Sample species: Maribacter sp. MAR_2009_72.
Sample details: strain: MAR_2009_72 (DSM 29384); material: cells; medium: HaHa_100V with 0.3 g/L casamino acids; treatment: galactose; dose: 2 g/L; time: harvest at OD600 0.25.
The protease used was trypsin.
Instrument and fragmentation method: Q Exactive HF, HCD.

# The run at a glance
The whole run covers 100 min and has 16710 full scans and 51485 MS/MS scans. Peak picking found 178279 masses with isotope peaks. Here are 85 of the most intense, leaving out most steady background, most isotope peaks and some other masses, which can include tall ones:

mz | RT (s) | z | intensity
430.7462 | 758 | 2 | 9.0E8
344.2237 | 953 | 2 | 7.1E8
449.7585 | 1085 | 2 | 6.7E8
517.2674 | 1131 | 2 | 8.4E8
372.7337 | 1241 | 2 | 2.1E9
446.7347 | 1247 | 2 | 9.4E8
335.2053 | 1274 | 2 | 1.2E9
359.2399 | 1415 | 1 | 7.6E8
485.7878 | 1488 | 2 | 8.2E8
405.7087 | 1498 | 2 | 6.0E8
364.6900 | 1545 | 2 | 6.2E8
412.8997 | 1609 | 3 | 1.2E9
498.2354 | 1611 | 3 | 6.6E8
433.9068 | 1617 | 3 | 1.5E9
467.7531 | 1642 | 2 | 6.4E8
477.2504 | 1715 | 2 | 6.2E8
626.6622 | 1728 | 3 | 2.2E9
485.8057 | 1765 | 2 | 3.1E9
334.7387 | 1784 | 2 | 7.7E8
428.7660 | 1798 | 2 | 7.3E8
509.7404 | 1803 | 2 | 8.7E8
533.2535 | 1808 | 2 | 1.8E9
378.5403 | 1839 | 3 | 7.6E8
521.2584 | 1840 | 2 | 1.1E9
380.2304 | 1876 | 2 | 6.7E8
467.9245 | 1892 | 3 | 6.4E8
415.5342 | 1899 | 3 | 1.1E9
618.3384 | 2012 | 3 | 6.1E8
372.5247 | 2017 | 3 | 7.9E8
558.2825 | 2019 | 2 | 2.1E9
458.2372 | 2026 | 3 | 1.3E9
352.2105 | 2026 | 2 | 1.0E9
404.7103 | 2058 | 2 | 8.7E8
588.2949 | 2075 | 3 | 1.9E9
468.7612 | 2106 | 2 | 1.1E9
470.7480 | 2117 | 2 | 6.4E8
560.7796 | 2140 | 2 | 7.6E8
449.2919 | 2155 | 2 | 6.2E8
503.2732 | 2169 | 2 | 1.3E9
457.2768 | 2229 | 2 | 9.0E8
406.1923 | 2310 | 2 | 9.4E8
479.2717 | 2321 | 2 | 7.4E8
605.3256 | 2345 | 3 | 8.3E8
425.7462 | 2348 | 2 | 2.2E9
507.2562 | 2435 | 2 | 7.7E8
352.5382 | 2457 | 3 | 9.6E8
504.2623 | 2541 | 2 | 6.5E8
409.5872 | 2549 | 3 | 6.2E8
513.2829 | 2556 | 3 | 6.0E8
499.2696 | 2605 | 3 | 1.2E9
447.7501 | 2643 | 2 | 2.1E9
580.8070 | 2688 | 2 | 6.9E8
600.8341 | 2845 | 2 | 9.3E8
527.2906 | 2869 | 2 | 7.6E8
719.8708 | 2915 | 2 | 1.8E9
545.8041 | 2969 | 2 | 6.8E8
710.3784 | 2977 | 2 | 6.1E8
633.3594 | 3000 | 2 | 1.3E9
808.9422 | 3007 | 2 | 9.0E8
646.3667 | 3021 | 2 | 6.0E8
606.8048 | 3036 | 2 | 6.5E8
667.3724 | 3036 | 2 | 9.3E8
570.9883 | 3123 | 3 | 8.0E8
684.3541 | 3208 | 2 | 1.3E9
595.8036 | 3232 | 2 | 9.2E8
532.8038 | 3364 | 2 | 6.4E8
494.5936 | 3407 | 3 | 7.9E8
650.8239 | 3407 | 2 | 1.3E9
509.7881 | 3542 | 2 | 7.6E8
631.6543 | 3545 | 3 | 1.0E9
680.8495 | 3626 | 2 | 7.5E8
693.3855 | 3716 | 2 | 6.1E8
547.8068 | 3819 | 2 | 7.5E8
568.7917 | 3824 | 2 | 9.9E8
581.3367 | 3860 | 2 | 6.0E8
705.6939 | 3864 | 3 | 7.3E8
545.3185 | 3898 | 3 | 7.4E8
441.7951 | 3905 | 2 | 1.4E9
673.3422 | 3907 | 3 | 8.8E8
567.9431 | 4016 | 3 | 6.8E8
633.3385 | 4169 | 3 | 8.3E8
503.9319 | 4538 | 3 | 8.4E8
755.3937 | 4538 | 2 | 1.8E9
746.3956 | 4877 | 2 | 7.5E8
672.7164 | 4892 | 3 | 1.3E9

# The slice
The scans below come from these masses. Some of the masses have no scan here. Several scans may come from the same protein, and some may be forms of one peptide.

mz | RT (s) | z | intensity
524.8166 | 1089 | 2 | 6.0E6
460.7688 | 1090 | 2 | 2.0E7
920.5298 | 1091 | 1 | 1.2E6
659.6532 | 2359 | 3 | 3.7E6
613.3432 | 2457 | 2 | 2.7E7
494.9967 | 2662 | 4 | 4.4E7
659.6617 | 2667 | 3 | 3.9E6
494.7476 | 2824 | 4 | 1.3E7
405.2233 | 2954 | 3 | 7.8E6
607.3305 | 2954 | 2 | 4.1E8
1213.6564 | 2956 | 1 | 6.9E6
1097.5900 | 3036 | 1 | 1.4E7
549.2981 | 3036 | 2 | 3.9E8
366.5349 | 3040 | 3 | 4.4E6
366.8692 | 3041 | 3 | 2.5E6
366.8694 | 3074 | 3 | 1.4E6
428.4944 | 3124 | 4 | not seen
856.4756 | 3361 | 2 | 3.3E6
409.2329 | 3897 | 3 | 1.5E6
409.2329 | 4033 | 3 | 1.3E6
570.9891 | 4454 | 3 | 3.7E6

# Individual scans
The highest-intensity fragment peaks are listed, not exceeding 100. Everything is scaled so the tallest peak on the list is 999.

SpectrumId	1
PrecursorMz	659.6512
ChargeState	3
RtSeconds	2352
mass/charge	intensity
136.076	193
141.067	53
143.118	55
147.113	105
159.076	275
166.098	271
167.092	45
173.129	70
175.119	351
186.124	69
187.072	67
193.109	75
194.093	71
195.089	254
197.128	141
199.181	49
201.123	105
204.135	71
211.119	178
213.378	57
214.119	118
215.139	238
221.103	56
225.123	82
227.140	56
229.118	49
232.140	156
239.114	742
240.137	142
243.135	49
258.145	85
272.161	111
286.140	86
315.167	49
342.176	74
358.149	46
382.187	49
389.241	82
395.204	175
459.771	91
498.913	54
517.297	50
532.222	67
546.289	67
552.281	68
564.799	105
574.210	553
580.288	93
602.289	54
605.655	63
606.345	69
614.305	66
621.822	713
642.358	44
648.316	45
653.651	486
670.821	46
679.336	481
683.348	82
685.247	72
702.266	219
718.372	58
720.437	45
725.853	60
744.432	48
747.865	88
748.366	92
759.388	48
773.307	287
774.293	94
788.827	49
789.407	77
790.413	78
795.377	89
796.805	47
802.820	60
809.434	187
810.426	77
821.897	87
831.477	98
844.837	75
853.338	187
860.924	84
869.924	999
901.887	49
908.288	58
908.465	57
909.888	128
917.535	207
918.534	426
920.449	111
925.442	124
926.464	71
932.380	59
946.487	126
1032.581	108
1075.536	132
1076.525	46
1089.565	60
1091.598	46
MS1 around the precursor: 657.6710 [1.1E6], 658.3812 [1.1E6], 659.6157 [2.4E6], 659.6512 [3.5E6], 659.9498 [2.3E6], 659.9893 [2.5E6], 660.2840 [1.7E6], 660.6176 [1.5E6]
Shortlist:
1. HTPFHN(+0.98)NYRPQFYVR	0.98
Source protein: Elongation factor Tu (tuf, A0A1H4J9K4, Maribacter dokdonensis)
Marked peaks: 136.076: immonium Y; 175.119: y1; 211.119: a2; 221.103: b2-H2O; 239.114: b2; 382.187: internal PFH; 564.799: y8(2+); 580.288: y13(3+); 602.289: b5-H2O; 621.822: y9(2+); 653.651: precursor-H2O(3+); 670.821: y10-NH3(2+); 679.336: y10(2+); 747.865: y11(2+); 748.366: y11(2+) M+1; 809.434: y6; 869.924: y13(2+); 920.449: y14(2+)

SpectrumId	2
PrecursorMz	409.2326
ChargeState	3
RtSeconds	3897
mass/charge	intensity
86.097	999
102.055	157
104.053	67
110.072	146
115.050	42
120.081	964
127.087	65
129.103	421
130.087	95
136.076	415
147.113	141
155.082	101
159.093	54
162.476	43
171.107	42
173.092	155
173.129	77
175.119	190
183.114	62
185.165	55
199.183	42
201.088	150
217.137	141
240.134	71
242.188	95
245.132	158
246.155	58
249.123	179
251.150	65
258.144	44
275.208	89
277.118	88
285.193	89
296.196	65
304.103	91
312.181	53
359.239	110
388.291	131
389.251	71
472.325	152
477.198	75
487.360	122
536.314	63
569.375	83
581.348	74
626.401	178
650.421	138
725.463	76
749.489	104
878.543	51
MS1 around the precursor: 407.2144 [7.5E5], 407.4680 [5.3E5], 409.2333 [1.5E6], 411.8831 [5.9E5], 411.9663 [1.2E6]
Shortlist:
1. FEAEVYVLKK	0.99
Source protein: Elongation factor Tu (tuf, A0A1H4J9K4, Maribacter dokdonensis)
Marked peaks: 86.097: immonium L/I; 102.055: immonium E; 120.081: immonium F; 129.103: y1-H2O; 130.087: y1-NH3; 136.076: immonium Y; 147.113: y1; 173.092: internal EA-CO; 201.088: internal EA; 242.188: internal LK; 249.123: a2; 275.208: y2; 277.118: b2; 388.291: y3; 477.198: b4; 487.360: y4; 650.421: y5; 749.489: y6
Probable co-eluting peptide: GSIMLVGPLLAR (3+, m/z 409.58): 175.119: y1; 246.155: y2; 258.144: b3; 359.239: y3; 472.325: y4; 569.375: y5; 626.401: y6; 725.463: y7

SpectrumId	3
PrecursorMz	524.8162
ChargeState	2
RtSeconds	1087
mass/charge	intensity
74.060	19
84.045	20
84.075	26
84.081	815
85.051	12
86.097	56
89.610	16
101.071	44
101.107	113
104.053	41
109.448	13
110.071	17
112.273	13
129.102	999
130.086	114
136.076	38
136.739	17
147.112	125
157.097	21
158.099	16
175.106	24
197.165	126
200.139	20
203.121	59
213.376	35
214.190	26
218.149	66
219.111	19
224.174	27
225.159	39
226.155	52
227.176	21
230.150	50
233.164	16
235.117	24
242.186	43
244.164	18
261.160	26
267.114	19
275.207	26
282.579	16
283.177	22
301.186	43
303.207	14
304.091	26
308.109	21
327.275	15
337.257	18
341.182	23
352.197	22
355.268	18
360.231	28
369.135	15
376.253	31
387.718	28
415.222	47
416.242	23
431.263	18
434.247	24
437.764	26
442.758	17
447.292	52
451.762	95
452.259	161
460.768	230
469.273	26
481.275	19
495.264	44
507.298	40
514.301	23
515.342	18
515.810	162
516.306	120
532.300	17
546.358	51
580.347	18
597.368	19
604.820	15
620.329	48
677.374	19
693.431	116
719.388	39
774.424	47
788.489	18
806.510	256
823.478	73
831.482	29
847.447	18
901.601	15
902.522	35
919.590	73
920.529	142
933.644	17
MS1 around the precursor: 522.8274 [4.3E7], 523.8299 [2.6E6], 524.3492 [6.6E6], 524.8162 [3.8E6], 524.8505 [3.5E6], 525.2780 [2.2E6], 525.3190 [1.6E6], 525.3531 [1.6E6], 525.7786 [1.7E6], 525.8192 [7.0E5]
Shortlist:
1. KPGSVKPHAK	0.99
Source protein: Elongation factor Tu (tuf, A0A1H4J9K4, Maribacter dokdonensis)
Marked peaks: 84.081: immonium K-NH3; 101.107: a1; 110.071: immonium H; 129.102: y1-H2O; 130.086: y1-NH3; 147.112: y1; 200.139: y2-H2O; 218.149: y2; 226.155: b2; 283.177: b3; 341.182: internal PGSV; 352.197: b4-H2O; 416.242: b8(2+); 434.247: y4-H2O; 442.758: b9-H2O(2+); 451.762: b9(2+); 452.259: y4; 460.768: y9(2+); 469.273: b5; 515.810: precursor-H2O(2+); 516.306: precursor-NH3(2+); 580.347: y5; 597.368: b6; 823.478: y8; 831.482: b8; 902.522: b9; 920.529: y9

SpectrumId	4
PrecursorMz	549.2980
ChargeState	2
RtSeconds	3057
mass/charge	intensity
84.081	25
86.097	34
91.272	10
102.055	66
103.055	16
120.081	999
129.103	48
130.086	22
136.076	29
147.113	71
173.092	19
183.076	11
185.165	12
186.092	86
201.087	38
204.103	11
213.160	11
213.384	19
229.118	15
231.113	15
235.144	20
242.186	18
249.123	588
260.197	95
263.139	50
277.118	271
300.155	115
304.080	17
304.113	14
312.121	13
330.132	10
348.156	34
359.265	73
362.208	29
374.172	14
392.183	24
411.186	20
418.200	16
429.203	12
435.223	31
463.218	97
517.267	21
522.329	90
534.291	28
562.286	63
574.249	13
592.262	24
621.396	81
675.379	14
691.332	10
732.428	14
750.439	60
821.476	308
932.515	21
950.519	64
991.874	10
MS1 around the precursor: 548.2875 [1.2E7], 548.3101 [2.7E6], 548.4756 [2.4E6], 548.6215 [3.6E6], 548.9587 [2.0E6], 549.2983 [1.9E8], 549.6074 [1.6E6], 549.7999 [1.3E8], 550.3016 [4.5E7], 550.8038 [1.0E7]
Against scan 2, this peptide measures about 128.09 Da lighter. Shared peaks include that scan's b2 and y1. Shifted by that mass: scan 2's y3 to 260.197 (y2 here), y4 to 359.265 (y3 here), y5 to 522.329 (y4 here), y6 to 621.396 (y5 here).
Shortlist:
1. FEAEVYVLK	0.99
Source protein: Elongation factor Tu (tuf, A0A1H4J9K4, Maribacter dokdonensis)
Marked peaks: 84.081: immonium K-NH3; 86.097: immonium L/I; 102.055: immonium E; 120.081: immonium F; 129.103: y1-H2O; 130.086: y1-NH3; 136.076: immonium Y; 147.113: y1; 173.092: internal EA-CO; 183.076: internal EA-H2O; 185.165: internal VL-CO; 201.087: internal EA; 213.160: internal VL; 229.118: internal EV; 235.144: internal VY-CO; 242.186: y2-H2O; 249.123: a2; 260.197: y2; 263.139: internal VY; 277.118: b2; 300.155: internal AEV; 312.121: internal EAE-H2O; 330.132: internal EAE; 348.156: b3; 359.265: y3; 362.208: internal VYV; 374.172: internal EVY-H2O; 392.183: internal EVY; 463.218: internal AEVY; 522.329: y4; 621.396: y5; 732.428: y6-H2O; 750.439: y6; 821.476: y7; 932.515: y8-H2O; 950.519: y8

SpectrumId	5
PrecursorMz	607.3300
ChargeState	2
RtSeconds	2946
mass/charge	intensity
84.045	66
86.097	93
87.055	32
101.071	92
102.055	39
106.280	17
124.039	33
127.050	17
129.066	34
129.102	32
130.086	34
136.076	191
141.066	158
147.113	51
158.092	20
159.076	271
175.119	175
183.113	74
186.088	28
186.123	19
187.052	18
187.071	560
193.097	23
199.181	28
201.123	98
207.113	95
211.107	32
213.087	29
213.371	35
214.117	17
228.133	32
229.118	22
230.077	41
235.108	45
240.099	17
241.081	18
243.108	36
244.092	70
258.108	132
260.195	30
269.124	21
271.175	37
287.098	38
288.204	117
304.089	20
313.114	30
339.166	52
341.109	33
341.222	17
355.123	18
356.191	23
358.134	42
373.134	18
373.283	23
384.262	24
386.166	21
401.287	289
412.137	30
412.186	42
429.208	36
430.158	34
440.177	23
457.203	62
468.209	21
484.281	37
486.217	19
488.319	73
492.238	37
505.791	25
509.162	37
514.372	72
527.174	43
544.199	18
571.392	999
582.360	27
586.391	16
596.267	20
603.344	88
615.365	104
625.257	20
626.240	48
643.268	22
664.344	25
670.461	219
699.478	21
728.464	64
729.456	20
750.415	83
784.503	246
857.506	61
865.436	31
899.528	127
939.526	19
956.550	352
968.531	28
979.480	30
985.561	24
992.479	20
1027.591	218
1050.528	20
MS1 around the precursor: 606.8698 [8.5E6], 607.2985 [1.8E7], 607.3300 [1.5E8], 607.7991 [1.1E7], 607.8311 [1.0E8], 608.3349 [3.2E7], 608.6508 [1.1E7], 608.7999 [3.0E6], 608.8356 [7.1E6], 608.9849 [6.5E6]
Shortlist:
1. GEAGDNVGILLR	0.99
Source protein: Elongation factor Tu (tuf, A0A1H4J9K4, Maribacter dokdonensis)
Marked peaks: 84.045: immonium E-H2O; 86.097: immonium L/I; 87.055: immonium N; 101.071: internal AG-CO; 102.055: immonium E; 129.066: internal AG; 158.092: y1-NH3; 159.076: a2; 175.119: y1; 186.123: internal NV-CO; 187.071: b2; 214.117: internal NV; 230.077: internal DN; 240.099: b3-H2O; 244.092: internal AGD; 258.108: b3; 271.175: y2-NH3; 287.098: internal GDN; 288.204: y2; 358.134: internal AGDN; 373.134: internal EAGD; 384.262: y3-NH3; 386.166: internal GDNV; 401.287: y3; 430.158: b5; 514.372: y4; 527.174: b6-NH3; 544.199: b6; 571.392: y5; 625.257: b7-H2O; 626.240: b7-NH3; 643.268: b7; 670.461: y6; 784.503: y7; 899.528: y8; 939.526: y9-NH3; 956.550: y9; 1027.591: y10
Probable co-eluting peptide: EVQEINQLLK (2+, m/z 607.34): 147.113: y1; 229.118: b2; 260.195: y2; 373.283: y3; 486.217: b4; 728.464: y6; 857.506: y7; 985.561: y8

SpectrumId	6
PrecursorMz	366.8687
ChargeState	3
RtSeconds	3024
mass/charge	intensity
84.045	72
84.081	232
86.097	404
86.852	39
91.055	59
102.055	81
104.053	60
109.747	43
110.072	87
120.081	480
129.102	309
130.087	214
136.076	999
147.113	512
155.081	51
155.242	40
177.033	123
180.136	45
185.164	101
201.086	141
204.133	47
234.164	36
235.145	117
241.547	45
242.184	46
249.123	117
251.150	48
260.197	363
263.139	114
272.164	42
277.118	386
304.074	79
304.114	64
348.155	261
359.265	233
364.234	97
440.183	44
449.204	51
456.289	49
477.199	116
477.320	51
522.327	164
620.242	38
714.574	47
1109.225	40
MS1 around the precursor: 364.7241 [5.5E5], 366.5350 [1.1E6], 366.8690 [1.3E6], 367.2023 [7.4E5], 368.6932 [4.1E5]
Shortlist:
1. FEAEVYVLK isolated at M+1	0.99
Source protein: Elongation factor Tu (tuf, A0A1H4J9K4, Maribacter dokdonensis)
Marked peaks: 84.045: immonium E-H2O; 84.081: immonium K-NH3; 86.097: immonium L/I; 102.055: immonium E; 120.081: immonium F; 129.102: y1-H2O; 130.087: y1-NH3; 136.076: immonium Y; 147.113: y1; 180.136: y3(2+); 201.086: internal EA; 235.145: internal VY-CO; 242.184: y2-H2O; 249.123: a2; 260.197: y2; 263.139: internal VY; 277.118: b2; 348.155: b3; 359.265: y3; 449.204: a4; 477.199: b4; 522.327: y4

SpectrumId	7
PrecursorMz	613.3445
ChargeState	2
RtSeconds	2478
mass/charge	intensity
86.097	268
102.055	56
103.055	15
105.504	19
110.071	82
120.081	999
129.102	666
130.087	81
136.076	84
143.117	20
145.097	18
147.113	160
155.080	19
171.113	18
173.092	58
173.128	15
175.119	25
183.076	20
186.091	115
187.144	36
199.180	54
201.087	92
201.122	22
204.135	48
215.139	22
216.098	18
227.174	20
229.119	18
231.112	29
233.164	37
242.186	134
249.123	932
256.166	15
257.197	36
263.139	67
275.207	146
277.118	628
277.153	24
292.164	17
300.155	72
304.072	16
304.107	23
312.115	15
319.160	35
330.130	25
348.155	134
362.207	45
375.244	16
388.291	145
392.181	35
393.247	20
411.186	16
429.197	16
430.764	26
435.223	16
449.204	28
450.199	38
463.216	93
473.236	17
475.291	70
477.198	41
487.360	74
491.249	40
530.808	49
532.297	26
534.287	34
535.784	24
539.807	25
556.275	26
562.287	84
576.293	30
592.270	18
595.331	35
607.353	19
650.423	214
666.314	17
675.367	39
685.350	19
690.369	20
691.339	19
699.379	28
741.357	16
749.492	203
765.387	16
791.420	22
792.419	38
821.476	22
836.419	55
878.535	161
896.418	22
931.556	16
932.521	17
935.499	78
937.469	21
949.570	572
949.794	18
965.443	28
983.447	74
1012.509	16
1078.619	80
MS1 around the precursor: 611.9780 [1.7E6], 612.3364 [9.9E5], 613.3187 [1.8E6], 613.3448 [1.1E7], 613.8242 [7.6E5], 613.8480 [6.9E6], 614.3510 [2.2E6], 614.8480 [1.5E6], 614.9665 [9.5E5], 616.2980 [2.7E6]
Same neutral mass as scan 2, in a different charge state, but 24 min earlier. Recurring here: scan 2's b2, b4, y1, y2, y3, y4, y5 and y6.
Shortlist:
1. FEAEVYVLKK	0.99
Source protein: Elongation factor Tu (tuf, A0A1H4J9K4, Maribacter dokdonensis)
Marked peaks: 86.097: immonium L/I; 102.055: immonium E; 120.081: immonium F; 129.102: y1-H2O; 130.087: y1-NH3; 136.076: immonium Y; 147.113: y1; 173.092: internal EA-CO; 183.076: internal EA-H2O; 201.087: internal EA; 201.122: internal EV-CO; 229.119: internal EV; 242.186: internal LK; 249.123: a2; 257.197: y2-H2O; 263.139: internal VY; 275.207: y2; 277.118: b2; 300.155: internal AEV; 330.130: internal EAE; 348.155: b3; 362.207: internal VYV; 388.291: y3; 392.181: internal EVY; 429.197: internal EAEV; 430.764: y7-H2O(2+); 449.204: a4; 463.216: internal AEVY; 475.291: y8(2+); 477.198: b4; 487.360: y4; 491.249: internal EVYV; 530.808: y9-H2O(2+); 539.807: y9(2+); 650.423: y5; 749.492: y6; 878.535: y7; 931.556: y8-H2O; 949.570: y8; 1078.619: y9

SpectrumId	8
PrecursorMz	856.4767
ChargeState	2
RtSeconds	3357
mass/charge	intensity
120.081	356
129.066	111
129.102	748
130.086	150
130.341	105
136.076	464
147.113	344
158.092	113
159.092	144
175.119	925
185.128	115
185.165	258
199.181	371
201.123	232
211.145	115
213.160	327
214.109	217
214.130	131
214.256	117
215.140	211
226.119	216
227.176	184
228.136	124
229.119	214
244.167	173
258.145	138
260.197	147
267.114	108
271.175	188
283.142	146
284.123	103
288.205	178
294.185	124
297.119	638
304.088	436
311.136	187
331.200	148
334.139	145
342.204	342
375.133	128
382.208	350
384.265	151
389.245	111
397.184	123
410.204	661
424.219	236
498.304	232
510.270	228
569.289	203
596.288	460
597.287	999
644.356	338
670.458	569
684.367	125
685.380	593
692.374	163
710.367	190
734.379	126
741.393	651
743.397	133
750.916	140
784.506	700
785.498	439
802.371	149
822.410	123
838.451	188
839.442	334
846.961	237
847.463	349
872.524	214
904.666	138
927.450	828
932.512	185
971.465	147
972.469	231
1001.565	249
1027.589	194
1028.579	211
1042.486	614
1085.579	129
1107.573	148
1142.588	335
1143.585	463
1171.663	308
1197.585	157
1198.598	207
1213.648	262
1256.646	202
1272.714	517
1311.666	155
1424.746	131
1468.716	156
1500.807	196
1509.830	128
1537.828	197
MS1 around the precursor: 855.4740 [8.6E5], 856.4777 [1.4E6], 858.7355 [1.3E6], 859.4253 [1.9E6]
Against scan 5, the neutral mass is about 498.29 Da heavier. Recurring here: that scan's y1, y2 and y6. Shifted by that mass: scan 5's b6 to 1042.486 (b10 here).
Shortlist:
1. ILDRGEAGDN(+0.98)VGILLR	0.98
Source protein: Elongation factor Tu (tuf, A0A1H4J9K4, Maribacter dokdonensis)
Marked peaks: 158.092: y1-NH3; 175.119: y1; 199.181: a2; 227.176: b2; 271.175: y2-NH3; 288.205: y2; 342.204: b3; 384.265: y3-NH3; 498.304: b4; 670.458: y6; 684.367: b6; 734.379: y14-H2O(2+); 743.397: y14(2+); 785.498: y7; 847.463: precursor-H2O(2+); 927.450: b9; 1028.579: y10; 1042.486: b10; 1198.598: b12; 1311.666: b13; 1424.746: b14; 1468.716: y14-NH3; 1509.830: a15; 1537.828: b15

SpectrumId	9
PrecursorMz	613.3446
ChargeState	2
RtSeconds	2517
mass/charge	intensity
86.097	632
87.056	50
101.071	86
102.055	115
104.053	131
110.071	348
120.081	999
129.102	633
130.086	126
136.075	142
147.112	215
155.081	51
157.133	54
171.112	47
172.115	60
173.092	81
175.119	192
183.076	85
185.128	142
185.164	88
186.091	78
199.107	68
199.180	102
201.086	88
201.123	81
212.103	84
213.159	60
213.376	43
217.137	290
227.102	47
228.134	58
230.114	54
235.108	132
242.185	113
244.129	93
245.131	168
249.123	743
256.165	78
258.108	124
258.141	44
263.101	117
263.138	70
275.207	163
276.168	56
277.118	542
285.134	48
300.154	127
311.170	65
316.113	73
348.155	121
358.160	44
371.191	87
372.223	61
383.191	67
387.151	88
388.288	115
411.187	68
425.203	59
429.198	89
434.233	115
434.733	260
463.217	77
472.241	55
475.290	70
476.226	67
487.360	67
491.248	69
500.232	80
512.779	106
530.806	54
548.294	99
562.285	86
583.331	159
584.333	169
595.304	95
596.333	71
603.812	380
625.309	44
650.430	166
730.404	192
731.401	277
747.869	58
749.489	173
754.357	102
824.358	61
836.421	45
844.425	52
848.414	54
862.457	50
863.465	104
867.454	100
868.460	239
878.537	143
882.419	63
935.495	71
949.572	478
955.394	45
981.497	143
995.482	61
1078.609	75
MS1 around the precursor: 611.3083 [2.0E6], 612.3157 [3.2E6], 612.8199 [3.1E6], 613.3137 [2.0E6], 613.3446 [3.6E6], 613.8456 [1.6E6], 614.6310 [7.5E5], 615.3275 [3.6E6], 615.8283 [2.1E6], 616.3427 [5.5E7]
The same precursor as scan 7. The peaks in common include scan 7's y3, y4, y5, y6, y7, y8, y8(2+) and y9.
Shortlist:
1. FEAEVYVLKK	0.99
Source protein: Elongation factor Tu (tuf, A0A1H4J9K4, Maribacter dokdonensis)
Marked peaks: 86.097: immonium L/I; 102.055: immonium E; 120.081: immonium F; 129.102: y1-H2O; 130.086: y1-NH3; 136.075: immonium Y; 147.112: y1; 249.123: a2; 275.207: y2; 277.118: b2; 300.154: internal AEV; 348.155: b3; 388.288: y3; 429.198: internal EAEV; 463.217: internal AEVY; 475.290: y8(2+); 487.360: y4; 491.248: internal EVYV; 530.806: y9-H2O(2+); 650.430: y5; 749.489: y6; 878.537: y7; 949.572: y8; 1078.609: y9

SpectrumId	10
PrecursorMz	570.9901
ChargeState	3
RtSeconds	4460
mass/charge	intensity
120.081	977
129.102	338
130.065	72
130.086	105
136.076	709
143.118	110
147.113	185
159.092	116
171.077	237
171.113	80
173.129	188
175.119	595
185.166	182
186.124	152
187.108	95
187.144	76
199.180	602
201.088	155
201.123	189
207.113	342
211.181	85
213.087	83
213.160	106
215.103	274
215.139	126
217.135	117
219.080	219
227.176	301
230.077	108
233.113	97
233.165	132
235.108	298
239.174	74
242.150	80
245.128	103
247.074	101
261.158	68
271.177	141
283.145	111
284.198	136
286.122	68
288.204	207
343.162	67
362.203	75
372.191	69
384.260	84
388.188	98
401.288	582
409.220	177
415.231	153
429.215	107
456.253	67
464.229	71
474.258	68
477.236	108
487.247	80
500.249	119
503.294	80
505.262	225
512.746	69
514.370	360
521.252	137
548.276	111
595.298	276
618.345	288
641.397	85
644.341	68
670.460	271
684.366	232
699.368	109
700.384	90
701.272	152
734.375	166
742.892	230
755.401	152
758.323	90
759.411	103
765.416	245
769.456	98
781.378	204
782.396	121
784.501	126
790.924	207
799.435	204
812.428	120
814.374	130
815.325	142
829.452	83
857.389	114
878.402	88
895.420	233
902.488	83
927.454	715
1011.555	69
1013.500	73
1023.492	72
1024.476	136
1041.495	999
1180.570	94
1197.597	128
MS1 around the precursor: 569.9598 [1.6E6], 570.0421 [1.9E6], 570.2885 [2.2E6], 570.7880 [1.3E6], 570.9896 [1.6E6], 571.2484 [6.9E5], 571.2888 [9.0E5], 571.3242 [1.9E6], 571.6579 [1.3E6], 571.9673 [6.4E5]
Compared with scan 8, this peptide measures about 0.99 Da lighter. Recurring here: that scan's b2, b6, b9, y1, y2 and y6. Shifted by that mass, divided by the ion's charge: that scan's b10 to 1041.495, b12 to 1197.597, y7 to 784.501, y14(2+) to 742.892.
Shortlist:
1. ILDRGEAGDNVGILLR	0.99
Source protein: Elongation factor Tu (tuf, A0A1H4J9K4, Maribacter dokdonensis)
Marked peaks: 175.119: y1; 199.180: a2; 227.176: b2; 271.177: y2-NH3; 284.198: internal GIL; 288.204: y2; 384.260: y3-NH3; 401.288: y3; 464.229: b9(2+); 512.746: b10-NH3(2+); 514.370: y4; 521.252: b10(2+); 670.460: y6; 684.366: b6; 734.375: y14-NH3(2+); 742.892: y14(2+); 755.401: b7; 784.501: y7; 790.924: y15-NH3(2+); 799.435: y15(2+); 812.428: b8; 927.454: b9; 1013.500: a10; 1023.492: b10-H2O; 1024.476: b10-NH3; 1041.495: b10; 1180.570: b12-NH3; 1197.597: b12
Probable co-eluting peptide: DMNWWSFR (2+, m/z 571.25): 247.074: b2; 409.220: y3; 595.298: y4; 781.378: y5; 895.420: y6

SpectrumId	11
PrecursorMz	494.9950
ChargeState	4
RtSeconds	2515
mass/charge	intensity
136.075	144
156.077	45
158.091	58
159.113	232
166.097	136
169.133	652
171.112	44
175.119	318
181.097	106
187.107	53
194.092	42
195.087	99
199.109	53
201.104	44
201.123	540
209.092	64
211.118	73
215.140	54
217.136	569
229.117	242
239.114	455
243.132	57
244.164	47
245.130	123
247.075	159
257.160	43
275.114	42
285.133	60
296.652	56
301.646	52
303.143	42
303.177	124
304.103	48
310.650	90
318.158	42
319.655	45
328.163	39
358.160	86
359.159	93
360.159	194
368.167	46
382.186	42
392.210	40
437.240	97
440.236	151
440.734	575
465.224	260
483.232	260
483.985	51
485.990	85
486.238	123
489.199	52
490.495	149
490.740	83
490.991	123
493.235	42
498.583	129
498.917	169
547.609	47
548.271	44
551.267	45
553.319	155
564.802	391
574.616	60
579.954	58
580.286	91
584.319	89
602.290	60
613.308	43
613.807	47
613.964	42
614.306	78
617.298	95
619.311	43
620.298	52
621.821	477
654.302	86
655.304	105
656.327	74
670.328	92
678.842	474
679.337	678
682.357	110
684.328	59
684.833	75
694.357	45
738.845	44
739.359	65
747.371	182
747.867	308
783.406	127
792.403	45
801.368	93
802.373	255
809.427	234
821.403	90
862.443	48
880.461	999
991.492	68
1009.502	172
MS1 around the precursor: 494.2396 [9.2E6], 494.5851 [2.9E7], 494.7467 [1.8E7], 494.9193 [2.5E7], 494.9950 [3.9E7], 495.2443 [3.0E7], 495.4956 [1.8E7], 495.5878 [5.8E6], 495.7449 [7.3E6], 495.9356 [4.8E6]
Same neutral mass as scan 1, at another charge, but 3 min later. Recurring here: scan 1's b2, y1, y6, y8(2+), y9(2+), y10(2+), y11(2+) and y13(3+).
Shortlist:
1. HTPFHN(+0.98)NYRPQFYVR	0.85
2. HTPFHNNYRPQFYVR isolated at M+1	0.10
Source protein: Elongation factor Tu (tuf, A0A1H4J9K4, Maribacter dokdonensis)
Marked peaks under the best match: 136.075: immonium Y; 158.091: y1-NH3; 175.119: y1; 211.118: a2; 239.114: b2; 257.160: y2-NH3; 301.646: b5-H2O(2+); 310.650: b5(2+); 318.158: b3-H2O; 359.159: b6-H2O(2+); 368.167: b6(2+); 382.186: internal PFH; 465.224: b11(3+); 483.232: b4; 490.495: precursor-H2O(4+); 490.740: precursor-NH3(4+); 490.991: precursor-NH3(4+) M+1; 498.917: y11(3+); 564.802: y8(2+); 580.286: y13(3+); 584.319: y4; 602.290: b5-H2O; 613.308: y9-NH3(2+); 613.807: y9-NH3(2+) M+1; 613.964: y14(3+); 620.298: b5; 621.821: y9(2+); 679.337: y10(2+); 739.359: y11-NH3(2+); 747.867: y11(2+); 792.403: y6-NH3; 809.427: y6; 821.403: y12(2+)

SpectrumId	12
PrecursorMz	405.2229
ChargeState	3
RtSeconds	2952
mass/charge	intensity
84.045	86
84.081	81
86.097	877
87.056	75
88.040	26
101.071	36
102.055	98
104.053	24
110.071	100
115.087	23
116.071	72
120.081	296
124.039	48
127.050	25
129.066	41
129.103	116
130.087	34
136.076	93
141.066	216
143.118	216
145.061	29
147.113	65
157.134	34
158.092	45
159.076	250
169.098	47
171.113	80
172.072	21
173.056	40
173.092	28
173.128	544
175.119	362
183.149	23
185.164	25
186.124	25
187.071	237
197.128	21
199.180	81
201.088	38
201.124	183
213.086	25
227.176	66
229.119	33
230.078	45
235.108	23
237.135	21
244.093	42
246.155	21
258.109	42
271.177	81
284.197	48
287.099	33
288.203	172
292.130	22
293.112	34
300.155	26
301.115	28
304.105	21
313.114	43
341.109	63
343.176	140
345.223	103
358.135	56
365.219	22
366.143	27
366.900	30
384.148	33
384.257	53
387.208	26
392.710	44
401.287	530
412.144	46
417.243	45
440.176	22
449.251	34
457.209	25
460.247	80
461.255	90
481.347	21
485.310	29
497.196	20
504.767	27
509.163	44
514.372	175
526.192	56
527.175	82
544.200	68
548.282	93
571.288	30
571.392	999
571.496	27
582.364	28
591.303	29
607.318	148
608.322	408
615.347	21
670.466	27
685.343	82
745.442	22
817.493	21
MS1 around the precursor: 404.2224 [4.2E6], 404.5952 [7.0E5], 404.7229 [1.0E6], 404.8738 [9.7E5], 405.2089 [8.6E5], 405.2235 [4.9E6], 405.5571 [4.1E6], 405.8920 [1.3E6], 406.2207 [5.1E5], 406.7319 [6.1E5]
The same neutral mass as scan 5, at another charge and at about the same time. The peaks in common include that scan's b3, b6, y1, y2, y3, y4, y5 and y6.
Shortlist:
1. GEAGDNVGILLR	0.99
Source protein: Elongation factor Tu (tuf, A0A1H4J9K4, Maribacter dokdonensis)
Marked peaks: 84.045: immonium E-H2O; 86.097: immonium L/I; 87.056: immonium N; 88.040: immonium D; 101.071: internal AG-CO; 102.055: immonium E; 129.066: internal AG; 143.118: internal GI-CO; 145.061: internal GD-CO; 158.092: y1-NH3; 159.076: a2; 171.113: internal GI; 173.056: internal GD; 173.092: internal EA-CO; 175.119: y1; 187.071: b2; 199.180: internal IL-CO; 201.088: internal EA; 227.176: internal IL; 230.078: internal DN; 244.093: internal AGD; 258.109: b3; 271.177: y2-NH3; 284.197: internal GIL; 287.099: internal GDN; 288.203: y2; 358.135: internal AGDN; 384.257: y3-NH3; 401.287: y3; 412.144: b5-H2O; 514.372: y4; 526.192: b6-H2O; 527.175: b6-NH3; 544.200: b6; 571.392: y5; 670.466: y6

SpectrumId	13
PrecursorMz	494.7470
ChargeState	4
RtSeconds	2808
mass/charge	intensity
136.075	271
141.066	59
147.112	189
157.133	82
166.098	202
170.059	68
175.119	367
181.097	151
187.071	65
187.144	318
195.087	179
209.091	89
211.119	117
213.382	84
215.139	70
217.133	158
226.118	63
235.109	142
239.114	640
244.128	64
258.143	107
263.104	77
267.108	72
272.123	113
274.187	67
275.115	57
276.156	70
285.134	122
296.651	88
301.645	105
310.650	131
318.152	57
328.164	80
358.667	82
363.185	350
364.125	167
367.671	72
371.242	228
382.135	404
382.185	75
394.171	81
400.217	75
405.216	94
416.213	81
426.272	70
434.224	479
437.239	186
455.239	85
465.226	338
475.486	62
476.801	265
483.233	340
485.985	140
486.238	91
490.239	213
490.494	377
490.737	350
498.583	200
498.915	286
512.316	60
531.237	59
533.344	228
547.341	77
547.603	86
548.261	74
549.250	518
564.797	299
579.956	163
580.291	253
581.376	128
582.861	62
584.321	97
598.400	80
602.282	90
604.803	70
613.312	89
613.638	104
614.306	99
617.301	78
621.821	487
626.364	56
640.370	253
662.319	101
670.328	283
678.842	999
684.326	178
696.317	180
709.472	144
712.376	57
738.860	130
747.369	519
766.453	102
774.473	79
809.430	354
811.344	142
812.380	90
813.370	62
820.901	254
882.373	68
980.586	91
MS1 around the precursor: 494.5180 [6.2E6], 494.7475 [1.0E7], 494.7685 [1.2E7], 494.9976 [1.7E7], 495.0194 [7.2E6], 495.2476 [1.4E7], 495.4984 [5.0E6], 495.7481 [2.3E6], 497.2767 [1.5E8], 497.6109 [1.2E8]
Against scan 1, the neutral mass is about 0.97 Da lighter. The peaks in common include scan 1's b2, y1, y6, y8(2+) and y9(2+). Shifted by that mass, divided by the ion's charge: that scan's y10(2+) to 678.842, y11(2+) to 747.369, y13(3+) to 579.956.
Shortlist:
1. HTPFHNNYRPQFYVR	0.99
Source protein: Elongation factor Tu (tuf, A0A1H4J9K4, Maribacter dokdonensis)
Marked peaks: 136.075: immonium Y; 175.119: y1; 211.119: a2; 226.118: internal PQ; 239.114: b2; 274.187: y2; 285.134: internal FH; 301.645: b5-H2O(2+); 310.650: b5(2+); 318.152: b3-H2O; 358.667: b6-H2O(2+); 367.671: b6(2+); 382.185: internal PFH; 405.216: y6(2+); 455.239: a4; 465.226: b4-H2O; 483.233: b4; 490.239: precursor-H2O(4+); 490.494: precursor-NH3(4+); 498.583: y11(3+); 498.915: y11(3+) M+1; 547.603: y12(3+); 564.797: y8(2+); 579.956: y13(3+); 580.291: y13(3+) M+1; 584.321: y4; 602.282: b5-H2O; 613.312: y9-NH3(2+); 613.638: y14(3+); 621.821: y9(2+); 670.328: y10-NH3(2+); 678.842: y10(2+); 712.376: y5; 738.860: y11-NH3(2+); 747.369: y11(2+); 809.430: y6; 820.901: y12(2+)

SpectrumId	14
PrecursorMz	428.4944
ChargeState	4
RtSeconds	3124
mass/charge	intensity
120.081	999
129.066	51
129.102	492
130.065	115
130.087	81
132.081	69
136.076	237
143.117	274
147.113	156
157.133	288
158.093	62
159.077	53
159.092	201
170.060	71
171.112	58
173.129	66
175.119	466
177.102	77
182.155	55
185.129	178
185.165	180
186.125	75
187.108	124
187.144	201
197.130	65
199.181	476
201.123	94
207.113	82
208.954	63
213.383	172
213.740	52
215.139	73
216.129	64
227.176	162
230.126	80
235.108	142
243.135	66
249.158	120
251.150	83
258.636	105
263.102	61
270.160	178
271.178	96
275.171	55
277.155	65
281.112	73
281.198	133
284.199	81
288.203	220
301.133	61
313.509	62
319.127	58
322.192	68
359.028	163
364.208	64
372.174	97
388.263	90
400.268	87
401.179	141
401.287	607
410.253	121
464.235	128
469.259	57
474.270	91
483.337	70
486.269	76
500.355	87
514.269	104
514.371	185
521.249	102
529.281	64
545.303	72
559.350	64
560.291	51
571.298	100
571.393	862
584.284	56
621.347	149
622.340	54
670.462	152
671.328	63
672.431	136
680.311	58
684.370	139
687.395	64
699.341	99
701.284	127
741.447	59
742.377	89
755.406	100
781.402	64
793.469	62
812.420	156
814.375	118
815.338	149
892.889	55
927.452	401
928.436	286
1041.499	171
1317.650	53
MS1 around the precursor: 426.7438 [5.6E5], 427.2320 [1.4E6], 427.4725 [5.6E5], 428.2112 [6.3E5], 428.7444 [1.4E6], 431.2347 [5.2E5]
Same neutral mass as scan 10, in a different charge state, but 22 min earlier. Recurring here: scan 10's b9(2+), b10, b10(2+), y1, y2, y3, y4 and y6.
Shortlist:
1. ILDRGEAGDNVGILLR	0.99
Source protein: Elongation factor Tu (tuf, A0A1H4J9K4, Maribacter dokdonensis)
Marked peaks: 158.093: y1-NH3; 175.119: y1; 199.181: a2; 227.176: b2; 271.178: y2-NH3; 284.199: internal GIL; 288.203: y2; 401.287: y3; 464.235: b9(2+); 514.371: y4; 521.249: b10(2+); 571.393: y5; 670.462: y6; 684.370: b6; 755.406: b7; 812.420: b8; 927.452: b9; 1041.499: b10

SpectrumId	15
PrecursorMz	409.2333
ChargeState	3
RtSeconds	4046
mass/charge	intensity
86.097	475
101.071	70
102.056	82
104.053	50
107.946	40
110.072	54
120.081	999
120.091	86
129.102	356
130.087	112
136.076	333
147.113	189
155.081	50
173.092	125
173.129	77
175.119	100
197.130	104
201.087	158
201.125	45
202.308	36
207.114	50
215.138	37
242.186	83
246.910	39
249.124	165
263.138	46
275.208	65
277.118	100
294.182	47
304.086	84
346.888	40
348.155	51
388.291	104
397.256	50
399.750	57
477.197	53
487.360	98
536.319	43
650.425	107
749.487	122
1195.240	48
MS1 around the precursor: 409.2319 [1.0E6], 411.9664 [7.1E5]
Same precursor as scan 2, but 2 min later. Recurring here: that scan's b2, b4, y1, y2, y3, y4, y5 and y6.
Shortlist:
1. FEAEVYVLKK	0.99
Source protein: Elongation factor Tu (tuf, A0A1H4J9K4, Maribacter dokdonensis)
Marked peaks: 86.097: immonium L/I; 102.056: immonium E; 120.081: immonium F; 129.102: y1-H2O; 130.087: y1-NH3; 136.076: immonium Y; 147.113: y1; 173.092: internal EA-CO; 201.087: internal EA; 242.186: internal LK; 249.124: a2; 263.138: internal VY; 275.208: y2; 277.118: b2; 348.155: b3; 388.291: y3; 477.197: b4; 487.360: y4; 650.425: y5; 749.487: y6

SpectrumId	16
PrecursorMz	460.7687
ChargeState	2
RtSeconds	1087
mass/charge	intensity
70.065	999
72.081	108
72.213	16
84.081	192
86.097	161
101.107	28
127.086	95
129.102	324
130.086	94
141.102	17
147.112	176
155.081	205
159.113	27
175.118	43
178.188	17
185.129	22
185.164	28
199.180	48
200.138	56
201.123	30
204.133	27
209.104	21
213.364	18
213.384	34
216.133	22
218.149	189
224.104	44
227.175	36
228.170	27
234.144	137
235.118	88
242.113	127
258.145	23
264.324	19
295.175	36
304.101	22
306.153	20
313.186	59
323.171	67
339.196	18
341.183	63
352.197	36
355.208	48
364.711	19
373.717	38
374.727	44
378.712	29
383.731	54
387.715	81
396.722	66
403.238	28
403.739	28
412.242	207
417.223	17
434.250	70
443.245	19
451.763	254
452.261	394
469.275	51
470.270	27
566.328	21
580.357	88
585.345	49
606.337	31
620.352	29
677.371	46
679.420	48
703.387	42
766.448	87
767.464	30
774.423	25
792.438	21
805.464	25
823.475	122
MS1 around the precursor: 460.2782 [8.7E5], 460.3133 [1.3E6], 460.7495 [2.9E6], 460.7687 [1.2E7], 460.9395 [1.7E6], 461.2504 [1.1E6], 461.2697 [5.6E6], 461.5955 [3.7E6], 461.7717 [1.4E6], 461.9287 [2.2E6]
Against scan 3, this peptide measures about 128.09 Da lighter. Shared peaks include scan 3's y1, y2, y4, y5 and y8. Moved by the same mass, divided by the ion's charge: that scan's b3 to 155.081 (b2 here), b5 to 341.183 (b4 here), b6 to 469.275 (b5 here), b8 to 703.387 (b7 here), b8(2+) to 352.197 (b7(2+) here).
Shortlist:
1. PGSVKPHAK	0.99
Source protein: Elongation factor Tu (tuf, A0A1H4J9K4, Maribacter dokdonensis)
Marked peaks: 70.065: immonium P; 72.081: immonium V; 84.081: immonium K-NH3; 101.107: immonium K; 127.086: a2; 129.102: y1-H2O; 130.086: y1-NH3; 147.112: y1; 155.081: b2; 200.138: y2-H2O; 201.123: y2-NH3; 209.104: internal HA; 218.149: y2; 224.104: b3-H2O; 228.170: internal VK; 235.118: internal PH; 242.113: b3; 306.153: internal PHA; 313.186: a4; 323.171: b4-H2O; 341.183: b4; 352.197: b7(2+); 355.208: y3; 374.727: y7-H2O(2+); 378.712: b8-H2O(2+); 383.731: y7(2+); 387.715: b8(2+); 403.238: y8-H2O(2+); 403.739: y8-H2O(2+) M+1; 412.242: y8(2+); 434.250: y4-H2O; 451.763: precursor-H2O(2+); 452.261: y4; 469.275: b5; 566.328: b6; 580.357: y5; 679.420: y6; 703.387: b7; 766.448: y7; 774.423: b8; 805.464: y8-H2O; 823.475: y8

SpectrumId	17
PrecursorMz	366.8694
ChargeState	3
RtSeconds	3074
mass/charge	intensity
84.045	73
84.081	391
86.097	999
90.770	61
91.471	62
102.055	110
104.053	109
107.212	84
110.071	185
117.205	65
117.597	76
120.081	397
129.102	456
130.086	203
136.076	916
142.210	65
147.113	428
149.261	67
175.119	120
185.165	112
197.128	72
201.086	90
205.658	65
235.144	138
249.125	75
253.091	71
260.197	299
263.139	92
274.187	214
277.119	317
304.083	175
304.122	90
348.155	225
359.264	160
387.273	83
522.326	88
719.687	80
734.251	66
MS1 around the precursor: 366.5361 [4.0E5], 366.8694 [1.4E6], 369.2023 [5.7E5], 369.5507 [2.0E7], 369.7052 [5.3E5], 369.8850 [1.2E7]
Shortlist:
1. FEAEVYVLK isolated at M+1	0.99
Source protein: Elongation factor Tu (tuf, A0A1H4J9K4, Maribacter dokdonensis)
Marked peaks: 84.045: immonium E-H2O; 84.081: immonium K-NH3; 86.097: immonium L/I; 102.055: immonium E; 120.081: immonium F; 129.102: y1-H2O; 130.086: y1-NH3; 136.076: immonium Y; 147.113: y1; 201.086: internal EA; 235.144: internal VY-CO; 249.125: a2; 260.197: y2; 263.139: internal VY; 277.119: b2; 348.155: b3; 359.264: y3; 522.326: y4

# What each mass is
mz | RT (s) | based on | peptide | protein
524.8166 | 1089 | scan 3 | KPGSVKPHAK | tuf
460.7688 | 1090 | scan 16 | PGSVKPHAK | tuf
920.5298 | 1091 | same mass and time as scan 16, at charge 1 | PGSVKPHAK | tuf
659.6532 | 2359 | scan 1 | HTPFHN(+0.98)NYRPQFYVR | tuf
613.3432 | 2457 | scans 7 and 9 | FEAEVYVLKK | tuf
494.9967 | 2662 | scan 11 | HTPFHN(+0.98)NYRPQFYVR | tuf
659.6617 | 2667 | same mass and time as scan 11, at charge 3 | HTPFHN(+0.98)NYRPQFYVR | tuf
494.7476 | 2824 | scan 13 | HTPFHNNYRPQFYVR | tuf
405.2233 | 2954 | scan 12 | GEAGDNVGILLR | tuf
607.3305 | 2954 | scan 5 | GEAGDNVGILLR | tuf
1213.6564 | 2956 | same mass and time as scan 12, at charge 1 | GEAGDNVGILLR | tuf
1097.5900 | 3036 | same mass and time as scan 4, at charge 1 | FEAEVYVLK | tuf
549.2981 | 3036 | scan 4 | FEAEVYVLK | tuf
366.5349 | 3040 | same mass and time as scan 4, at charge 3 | FEAEVYVLK | tuf
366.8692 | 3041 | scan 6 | FEAEVYVLK isolated at M+1 | tuf
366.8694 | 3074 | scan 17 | FEAEVYVLK isolated at M+1 | tuf
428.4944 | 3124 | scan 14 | ILDRGEAGDNVGILLR | tuf
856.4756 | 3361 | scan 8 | ILDRGEAGDN(+0.98)VGILLR | tuf
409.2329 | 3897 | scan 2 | FEAEVYVLKK | tuf
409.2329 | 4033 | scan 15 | FEAEVYVLKK | tuf
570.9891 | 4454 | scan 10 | ILDRGEAGDNVGILLR | tuf

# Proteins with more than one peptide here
- Scans 1, 2, 3, 4, 5, 6, 7, 8, 9, 10, 11, 12, 13, 14, 15, 16 and 17: 7 peptides of Elongation factor Tu (tuf, A0A1H4J9K4, Maribacter dokdonensis). These scans cover residues 266-281, 296-315 and 321-335 of its 395 residues.